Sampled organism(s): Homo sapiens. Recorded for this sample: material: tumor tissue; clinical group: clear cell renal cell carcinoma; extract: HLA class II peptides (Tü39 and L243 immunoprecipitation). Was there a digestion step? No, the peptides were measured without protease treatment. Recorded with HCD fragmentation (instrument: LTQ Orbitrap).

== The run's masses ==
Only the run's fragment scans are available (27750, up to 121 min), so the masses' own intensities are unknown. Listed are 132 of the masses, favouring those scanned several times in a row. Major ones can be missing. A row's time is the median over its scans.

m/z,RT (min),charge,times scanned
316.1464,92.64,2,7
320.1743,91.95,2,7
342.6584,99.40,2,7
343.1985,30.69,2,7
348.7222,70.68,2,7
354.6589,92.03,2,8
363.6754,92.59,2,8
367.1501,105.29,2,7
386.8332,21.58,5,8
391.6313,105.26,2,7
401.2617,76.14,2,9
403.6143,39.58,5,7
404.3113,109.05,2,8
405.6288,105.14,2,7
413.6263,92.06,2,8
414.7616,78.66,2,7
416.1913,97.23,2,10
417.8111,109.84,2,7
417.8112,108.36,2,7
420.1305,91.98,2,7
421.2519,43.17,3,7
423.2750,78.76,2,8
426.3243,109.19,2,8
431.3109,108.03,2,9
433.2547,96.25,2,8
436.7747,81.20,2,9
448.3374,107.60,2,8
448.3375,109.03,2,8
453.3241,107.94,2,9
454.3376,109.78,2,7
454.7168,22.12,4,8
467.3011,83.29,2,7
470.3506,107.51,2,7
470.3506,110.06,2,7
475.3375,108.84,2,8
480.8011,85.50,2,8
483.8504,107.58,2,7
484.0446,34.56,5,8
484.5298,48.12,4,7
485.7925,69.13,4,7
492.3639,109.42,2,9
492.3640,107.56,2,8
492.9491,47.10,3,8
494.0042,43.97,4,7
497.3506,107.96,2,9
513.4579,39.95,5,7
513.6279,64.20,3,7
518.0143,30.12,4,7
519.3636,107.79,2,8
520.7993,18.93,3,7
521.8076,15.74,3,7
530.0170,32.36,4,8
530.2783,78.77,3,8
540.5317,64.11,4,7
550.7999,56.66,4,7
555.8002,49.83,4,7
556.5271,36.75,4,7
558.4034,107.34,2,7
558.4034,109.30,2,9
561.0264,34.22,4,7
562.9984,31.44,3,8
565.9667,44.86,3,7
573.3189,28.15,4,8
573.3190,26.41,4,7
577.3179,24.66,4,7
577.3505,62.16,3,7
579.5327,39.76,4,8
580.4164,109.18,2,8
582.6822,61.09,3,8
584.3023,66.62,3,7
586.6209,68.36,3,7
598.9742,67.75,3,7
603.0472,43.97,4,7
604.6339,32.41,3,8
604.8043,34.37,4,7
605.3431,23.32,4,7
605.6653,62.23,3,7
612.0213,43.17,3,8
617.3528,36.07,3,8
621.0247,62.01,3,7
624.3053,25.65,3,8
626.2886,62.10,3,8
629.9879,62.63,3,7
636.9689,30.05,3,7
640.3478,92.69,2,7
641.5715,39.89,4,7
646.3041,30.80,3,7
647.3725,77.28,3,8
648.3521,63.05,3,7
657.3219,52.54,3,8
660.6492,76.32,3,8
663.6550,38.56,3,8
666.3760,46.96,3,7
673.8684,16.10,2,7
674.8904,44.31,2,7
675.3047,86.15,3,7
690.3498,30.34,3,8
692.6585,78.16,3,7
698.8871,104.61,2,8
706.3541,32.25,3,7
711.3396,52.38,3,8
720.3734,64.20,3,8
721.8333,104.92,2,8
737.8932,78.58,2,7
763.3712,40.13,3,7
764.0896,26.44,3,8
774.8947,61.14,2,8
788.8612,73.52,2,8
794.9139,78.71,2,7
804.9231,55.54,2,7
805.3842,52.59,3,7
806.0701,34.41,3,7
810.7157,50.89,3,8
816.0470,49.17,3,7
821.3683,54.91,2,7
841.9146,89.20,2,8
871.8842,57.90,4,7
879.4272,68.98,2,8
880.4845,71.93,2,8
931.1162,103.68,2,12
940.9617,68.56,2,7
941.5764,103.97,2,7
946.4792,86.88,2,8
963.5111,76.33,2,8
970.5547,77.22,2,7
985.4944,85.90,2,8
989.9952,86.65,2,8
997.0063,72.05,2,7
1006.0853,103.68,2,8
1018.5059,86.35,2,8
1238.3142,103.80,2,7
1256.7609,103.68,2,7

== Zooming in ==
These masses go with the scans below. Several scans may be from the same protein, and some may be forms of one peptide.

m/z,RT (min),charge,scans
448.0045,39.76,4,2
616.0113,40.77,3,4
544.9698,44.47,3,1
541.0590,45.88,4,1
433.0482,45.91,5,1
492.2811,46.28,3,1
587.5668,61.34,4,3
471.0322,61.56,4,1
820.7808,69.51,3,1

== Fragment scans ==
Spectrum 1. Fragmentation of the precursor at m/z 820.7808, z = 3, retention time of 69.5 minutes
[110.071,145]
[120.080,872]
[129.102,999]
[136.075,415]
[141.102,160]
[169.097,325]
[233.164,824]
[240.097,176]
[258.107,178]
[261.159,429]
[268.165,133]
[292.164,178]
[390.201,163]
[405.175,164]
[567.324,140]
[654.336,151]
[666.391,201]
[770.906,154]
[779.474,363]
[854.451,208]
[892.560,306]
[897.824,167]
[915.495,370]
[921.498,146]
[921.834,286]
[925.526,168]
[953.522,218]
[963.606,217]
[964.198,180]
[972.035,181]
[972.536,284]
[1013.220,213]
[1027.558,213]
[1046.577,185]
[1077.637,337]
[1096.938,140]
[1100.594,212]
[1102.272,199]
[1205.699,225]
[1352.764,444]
Peak identities: 120.08 = immonium F, 129.10 = y1-H2O+, 136.08 = immonium Y, 233.16 = a2+, 240.10 = int(EQ-H2O), 258.11 = int(EQ), 261.16 = b2+, 292.16 = int(YK), 390.20 = b3+, 405.18 = int(FEQ), 567.32 = y4+, 666.39 = y5+, 779.47 = y6+, 892.56 = y7+, 915.50 = y15++, 972.04 = y16++, 972.54 = y16++ iso1, 1027.56 = y17-NH3++, 1077.64 = y9+, 1100.59 = y18++, 1205.70 = y10+, 1352.76 = y11+
Candidate: LFEQLGEYKFQNALLVRYTK (0.99)

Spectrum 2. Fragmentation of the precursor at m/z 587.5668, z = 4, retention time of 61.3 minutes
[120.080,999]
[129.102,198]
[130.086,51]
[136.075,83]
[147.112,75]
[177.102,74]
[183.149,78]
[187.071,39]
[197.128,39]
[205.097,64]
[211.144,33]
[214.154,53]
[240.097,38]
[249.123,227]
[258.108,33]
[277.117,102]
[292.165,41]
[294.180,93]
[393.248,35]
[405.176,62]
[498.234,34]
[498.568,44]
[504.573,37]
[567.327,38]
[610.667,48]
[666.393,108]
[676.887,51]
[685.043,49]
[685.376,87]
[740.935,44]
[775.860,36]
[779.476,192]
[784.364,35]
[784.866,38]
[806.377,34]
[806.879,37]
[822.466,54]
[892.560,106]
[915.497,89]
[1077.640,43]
Against scan 1, the neutral mass is about 113.08 Da lighter. Recurring here: that scan's y4+, y5+, y6+, y7+, y9+ and y15++. Moved by the same mass: scan 1's b3+ to 277.12 (b2+ here).
Peak identities: 120.08 = immonium F, 129.10 = y1-H2O+, 130.09 = y1-NH3+, 136.08 = immonium Y, 147.11 = y1+, 187.07 = int(GE), 240.10 = int(EQ-H2O), 249.12 = a2+, 258.11 = int(EQ), 277.12 = b2+, 292.17 = int(YK), 405.18 = b3+, 567.33 = y4+, 610.67 = y15+++, 666.39 = y5+, 676.89 = y11++, 740.94 = y12++, 779.48 = y6+, 822.47 = y13++, 892.56 = y7+, 915.50 = y15++, 1077.64 = y9+
Candidate: FEQLGEYKFQNALLVRYTK (0.99)

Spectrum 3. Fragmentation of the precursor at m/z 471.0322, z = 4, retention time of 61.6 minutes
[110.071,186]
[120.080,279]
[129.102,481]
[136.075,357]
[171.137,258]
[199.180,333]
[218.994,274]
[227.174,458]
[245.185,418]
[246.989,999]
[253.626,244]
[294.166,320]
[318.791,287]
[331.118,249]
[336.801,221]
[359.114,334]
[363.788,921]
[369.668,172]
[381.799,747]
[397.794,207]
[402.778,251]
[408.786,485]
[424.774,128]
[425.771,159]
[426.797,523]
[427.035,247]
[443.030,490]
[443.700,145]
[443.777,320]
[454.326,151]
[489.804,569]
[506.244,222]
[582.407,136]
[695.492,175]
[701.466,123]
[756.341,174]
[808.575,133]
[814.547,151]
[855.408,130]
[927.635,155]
Peak identities: 110.07 = immonium H, 136.08 = immonium Y, 253.63 = b4++, 294.17 = b2+, 369.67 = b6-H2O++, 506.24 = b4+, 701.47 = y6+, 756.34 = b6+, 814.55 = y7+, 855.41 = b7+, 927.64 = y8+
Candidate: RHPDYSVVLLLRLAKT (0.90)

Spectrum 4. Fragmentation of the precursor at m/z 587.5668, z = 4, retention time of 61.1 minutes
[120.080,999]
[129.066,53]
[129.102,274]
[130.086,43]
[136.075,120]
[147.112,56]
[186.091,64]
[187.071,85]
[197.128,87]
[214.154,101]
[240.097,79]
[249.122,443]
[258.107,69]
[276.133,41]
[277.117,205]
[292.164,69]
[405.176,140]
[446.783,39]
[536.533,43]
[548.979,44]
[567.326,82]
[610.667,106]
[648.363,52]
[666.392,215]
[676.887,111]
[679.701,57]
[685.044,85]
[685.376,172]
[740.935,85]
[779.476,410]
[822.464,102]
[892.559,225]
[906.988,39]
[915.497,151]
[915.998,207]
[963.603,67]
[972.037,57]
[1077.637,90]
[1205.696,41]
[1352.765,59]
The same precursor as scan 2 and at about the same time. Shared peaks include that scan's y6+, y7+, y9+, y11++, y12++, y13++, y15++ and y15+++.
Peak identities: 120.08 = immonium F, 129.10 = y1-H2O+, 130.09 = y1-NH3+, 136.08 = immonium Y, 147.11 = y1+, 187.07 = int(GE), 240.10 = int(EQ-H2O), 249.12 = a2+, 258.11 = int(EQ), 276.13 = int(FQ), 277.12 = b2+, 292.16 = int(YK), 405.18 = b3+, 446.78 = y7++, 567.33 = y4+, 610.67 = y15+++, 648.36 = y16+++, 666.39 = y5+, 676.89 = y11++, 740.94 = y12++, 779.48 = y6+, 822.46 = y13++, 892.56 = y7+, 906.99 = y15-NH3++, 915.50 = y15++, 916.00 = y15++ iso1, 963.60 = y8+, 972.04 = y16++, 1077.64 = y9+, 1205.70 = y10+, 1352.77 = y11+
Candidate: FEQLGEYKFQNALLVRYTK (0.99)

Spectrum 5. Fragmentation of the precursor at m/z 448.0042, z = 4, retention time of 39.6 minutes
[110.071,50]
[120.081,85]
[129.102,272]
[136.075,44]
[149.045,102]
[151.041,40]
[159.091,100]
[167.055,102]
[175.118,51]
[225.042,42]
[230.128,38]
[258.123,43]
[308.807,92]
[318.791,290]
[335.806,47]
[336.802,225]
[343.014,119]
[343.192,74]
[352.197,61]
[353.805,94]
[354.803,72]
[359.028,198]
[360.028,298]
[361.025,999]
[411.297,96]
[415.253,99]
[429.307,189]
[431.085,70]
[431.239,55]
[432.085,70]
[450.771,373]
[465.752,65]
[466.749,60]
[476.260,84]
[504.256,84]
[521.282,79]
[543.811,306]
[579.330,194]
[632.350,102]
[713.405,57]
Peak identities: 120.08 = immonium F, 159.09 = immonium W, 175.12 = y1+, 343.19 = b6-H2O++, 352.20 = b6++, 415.25 = y7++, 450.77 = y8++, 476.26 = a4+, 504.26 = b4+, 521.28 = b9-H2O++, 543.81 = y9++, 579.33 = y10++, 632.35 = b5+, 713.41 = y6-NH3+
Candidate: ERAFKAWAVARLSQR (0.90)

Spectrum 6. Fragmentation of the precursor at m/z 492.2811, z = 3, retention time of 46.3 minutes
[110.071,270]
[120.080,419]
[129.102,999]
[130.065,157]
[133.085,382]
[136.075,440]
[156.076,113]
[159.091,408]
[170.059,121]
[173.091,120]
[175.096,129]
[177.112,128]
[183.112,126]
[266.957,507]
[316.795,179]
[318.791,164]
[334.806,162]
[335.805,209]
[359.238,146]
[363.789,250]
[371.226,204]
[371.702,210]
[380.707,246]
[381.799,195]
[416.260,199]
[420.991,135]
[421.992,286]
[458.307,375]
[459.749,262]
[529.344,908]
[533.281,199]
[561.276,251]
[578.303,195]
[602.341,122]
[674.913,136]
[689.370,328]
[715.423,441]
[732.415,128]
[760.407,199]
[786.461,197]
Peak identities: 120.08 = immonium F, 159.09 = immonium W, 359.24 = y3+, 371.70 = b7-H2O++, 380.71 = b7++, 458.31 = y4+, 529.34 = y5+, 533.28 = a5+, 561.28 = b5+, 689.37 = b6+, 715.42 = y6+, 732.42 = a7+, 760.41 = b7+, 786.46 = y7+
Candidate: GERAFKAWAVARL (0.99)

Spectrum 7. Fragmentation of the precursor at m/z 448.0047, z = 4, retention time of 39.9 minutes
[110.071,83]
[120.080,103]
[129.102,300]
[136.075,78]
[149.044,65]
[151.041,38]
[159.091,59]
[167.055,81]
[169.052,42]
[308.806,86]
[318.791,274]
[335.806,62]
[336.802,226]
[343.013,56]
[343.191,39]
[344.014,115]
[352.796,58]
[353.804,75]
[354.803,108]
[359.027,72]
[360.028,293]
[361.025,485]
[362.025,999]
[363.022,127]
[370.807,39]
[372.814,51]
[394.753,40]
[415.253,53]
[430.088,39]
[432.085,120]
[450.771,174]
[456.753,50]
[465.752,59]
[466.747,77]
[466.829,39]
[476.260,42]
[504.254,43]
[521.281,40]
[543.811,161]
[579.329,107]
Same precursor as scan 5 and at about the same time. The peaks in common include that scan's b4+, y7++, y8++, y9++ and y10++.
Peak identities: 120.08 = immonium F, 159.09 = immonium W, 343.19 = b6-H2O++, 415.25 = y7++, 450.77 = y8++, 476.26 = a4+, 504.25 = b4+, 521.28 = b9-H2O++, 543.81 = y9++, 579.33 = y10++
Candidate: ERAFKAWAVARLSQR (0.90)

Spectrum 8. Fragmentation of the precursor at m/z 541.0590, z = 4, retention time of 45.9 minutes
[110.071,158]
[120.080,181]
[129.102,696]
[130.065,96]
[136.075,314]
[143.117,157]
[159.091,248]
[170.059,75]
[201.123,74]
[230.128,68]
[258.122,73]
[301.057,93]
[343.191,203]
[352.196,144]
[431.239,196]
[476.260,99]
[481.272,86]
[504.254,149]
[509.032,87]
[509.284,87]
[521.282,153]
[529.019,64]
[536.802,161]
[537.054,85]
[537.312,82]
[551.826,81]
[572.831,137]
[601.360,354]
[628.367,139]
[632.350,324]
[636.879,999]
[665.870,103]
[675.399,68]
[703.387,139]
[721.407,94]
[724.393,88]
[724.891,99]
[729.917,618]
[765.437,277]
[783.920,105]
Relative to scan 7, the neutral mass is about 372.22 Da heavier. Recurring here: scan 7's b4+. Moved by the same mass, divided by the ion's charge: that scan's y7++ to 601.36 (y10++ here), y8++ to 636.88 (y11++ here), y9++ to 729.92 (y12++ here), y10++ to 765.44 (y13++ here).
Peak identities: 120.08 = immonium F, 129.10 = y1-H2O+, 159.09 = immonium W, 201.12 = int(LS), 230.13 = int(AW-CO), 258.12 = int(AW), 343.19 = b6-H2O++, 352.20 = b6++, 476.26 = a4+, 504.25 = b4+, 521.28 = b9-H2O++, 536.80 = precursor-NH3++++, 537.05 = precursor-NH3++++ iso1, 551.83 = y9++, 601.36 = y10++, 628.37 = y11-NH3++, 632.35 = b5+, 636.88 = y11++, 703.39 = b6+, 721.41 = y12-NH3++, 729.92 = y12++, 765.44 = y13++
Candidate: ERAFKAWAVARLSQRFPK (0.90)

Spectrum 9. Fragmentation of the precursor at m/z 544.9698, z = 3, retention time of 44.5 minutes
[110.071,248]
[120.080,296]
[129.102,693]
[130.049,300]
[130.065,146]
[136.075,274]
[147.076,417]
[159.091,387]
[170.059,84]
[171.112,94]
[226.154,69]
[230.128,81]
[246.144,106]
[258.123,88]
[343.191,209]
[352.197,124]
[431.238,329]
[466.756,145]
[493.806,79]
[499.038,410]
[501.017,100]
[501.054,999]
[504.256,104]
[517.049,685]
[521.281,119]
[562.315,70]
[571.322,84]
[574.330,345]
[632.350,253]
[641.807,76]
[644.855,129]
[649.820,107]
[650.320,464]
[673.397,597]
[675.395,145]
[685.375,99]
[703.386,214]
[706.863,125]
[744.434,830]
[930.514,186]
Compared with scan 5, this peptide measures about 156.10 Da lighter. Recurring here: that scan's b4+, b5+ and b6++.
Peak identities: 120.08 = immonium F, 130.05 = y1-NH3+, 147.08 = y1+, 159.09 = immonium W, 171.11 = int(AV), 230.13 = int(AW-CO), 258.12 = int(AW), 343.19 = b6-H2O++, 352.20 = b6++, 504.26 = b4+, 521.28 = b9-H2O++, 574.33 = y5+, 632.35 = b5+, 673.40 = y6+, 675.40 = a6+, 685.38 = b6-H2O+, 703.39 = b6+, 744.43 = y7+, 930.51 = y8+
Candidate: ERAFKAWAVARLSQ (0.98)

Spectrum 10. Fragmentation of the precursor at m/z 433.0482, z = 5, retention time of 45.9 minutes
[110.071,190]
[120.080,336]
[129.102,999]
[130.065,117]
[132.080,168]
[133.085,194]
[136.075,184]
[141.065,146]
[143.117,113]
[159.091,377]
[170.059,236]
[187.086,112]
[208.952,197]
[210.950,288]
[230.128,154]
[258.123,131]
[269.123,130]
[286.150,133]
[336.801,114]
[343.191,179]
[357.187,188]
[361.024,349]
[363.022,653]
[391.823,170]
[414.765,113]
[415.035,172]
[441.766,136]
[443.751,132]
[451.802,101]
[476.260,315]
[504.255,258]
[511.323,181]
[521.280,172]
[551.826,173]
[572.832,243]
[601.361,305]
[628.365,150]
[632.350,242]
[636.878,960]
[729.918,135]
Same neutral mass as scan 8, in a different charge state and at about the same time. The peaks in common include scan 8's b4+, b5+, y9++, y10++, y11++ and y12++.
Peak identities: 120.08 = immonium F, 129.10 = y1-H2O+, 159.09 = immonium W, 269.12 = b2-NH3+, 286.15 = b2+, 343.19 = b6-H2O++, 357.19 = b3+, 476.26 = a4+, 504.26 = b4+, 521.28 = b9-H2O++, 551.83 = y9++, 601.36 = y10++, 628.37 = y11-NH3++, 632.35 = b5+, 636.88 = y11++, 729.92 = y12++
Candidate: ERAFKAWAVARLSQRFPK (0.90)

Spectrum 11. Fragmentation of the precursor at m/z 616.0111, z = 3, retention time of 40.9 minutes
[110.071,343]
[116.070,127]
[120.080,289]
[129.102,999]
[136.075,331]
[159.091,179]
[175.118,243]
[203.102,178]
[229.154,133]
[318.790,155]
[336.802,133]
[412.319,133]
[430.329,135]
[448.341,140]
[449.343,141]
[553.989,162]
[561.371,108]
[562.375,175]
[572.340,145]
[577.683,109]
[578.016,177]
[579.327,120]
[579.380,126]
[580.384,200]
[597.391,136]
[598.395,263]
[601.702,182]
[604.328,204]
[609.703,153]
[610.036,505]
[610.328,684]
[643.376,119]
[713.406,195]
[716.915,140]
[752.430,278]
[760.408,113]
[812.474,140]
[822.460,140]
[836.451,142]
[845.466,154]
Peak identities: 120.08 = immonium F, 159.09 = immonium W, 175.12 = y1+, 553.99 = y14+++, 579.33 = y10++, 610.33 = precursor-NH3+++, 643.38 = y11++, 713.41 = y6-NH3+, 716.92 = y12++, 752.43 = y13++, 760.41 = b7+, 812.47 = y7-NH3+, 836.45 = b15++
Candidate: GERAFKAWAVARLSQR (0.90)

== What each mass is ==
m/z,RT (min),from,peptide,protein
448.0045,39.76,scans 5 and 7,ERAFKAWAVARLSQR,ALB
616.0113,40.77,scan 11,GERAFKAWAVARLSQR,ALB
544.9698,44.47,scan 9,ERAFKAWAVARLSQ,ALB
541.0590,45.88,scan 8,ERAFKAWAVARLSQRFPK,ALB
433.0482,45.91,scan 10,ERAFKAWAVARLSQRFPK,ALB
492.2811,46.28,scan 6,GERAFKAWAVARL,ALB
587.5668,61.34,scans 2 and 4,FEQLGEYKFQNALLVRYTK,ALB
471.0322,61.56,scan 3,RHPDYSVVLLLRLAKT,ALB
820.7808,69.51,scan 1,LFEQLGEYKFQNALLVRYTK,ALB

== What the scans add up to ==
- Scans 1, 2, 3, 4, 5, 6, 7, 8, 9, 10 and 11: 8 peptides of Albumin (ALB, P02768). These scans cover residues 231-249, 361-376 and 418-437 of its 609 residues.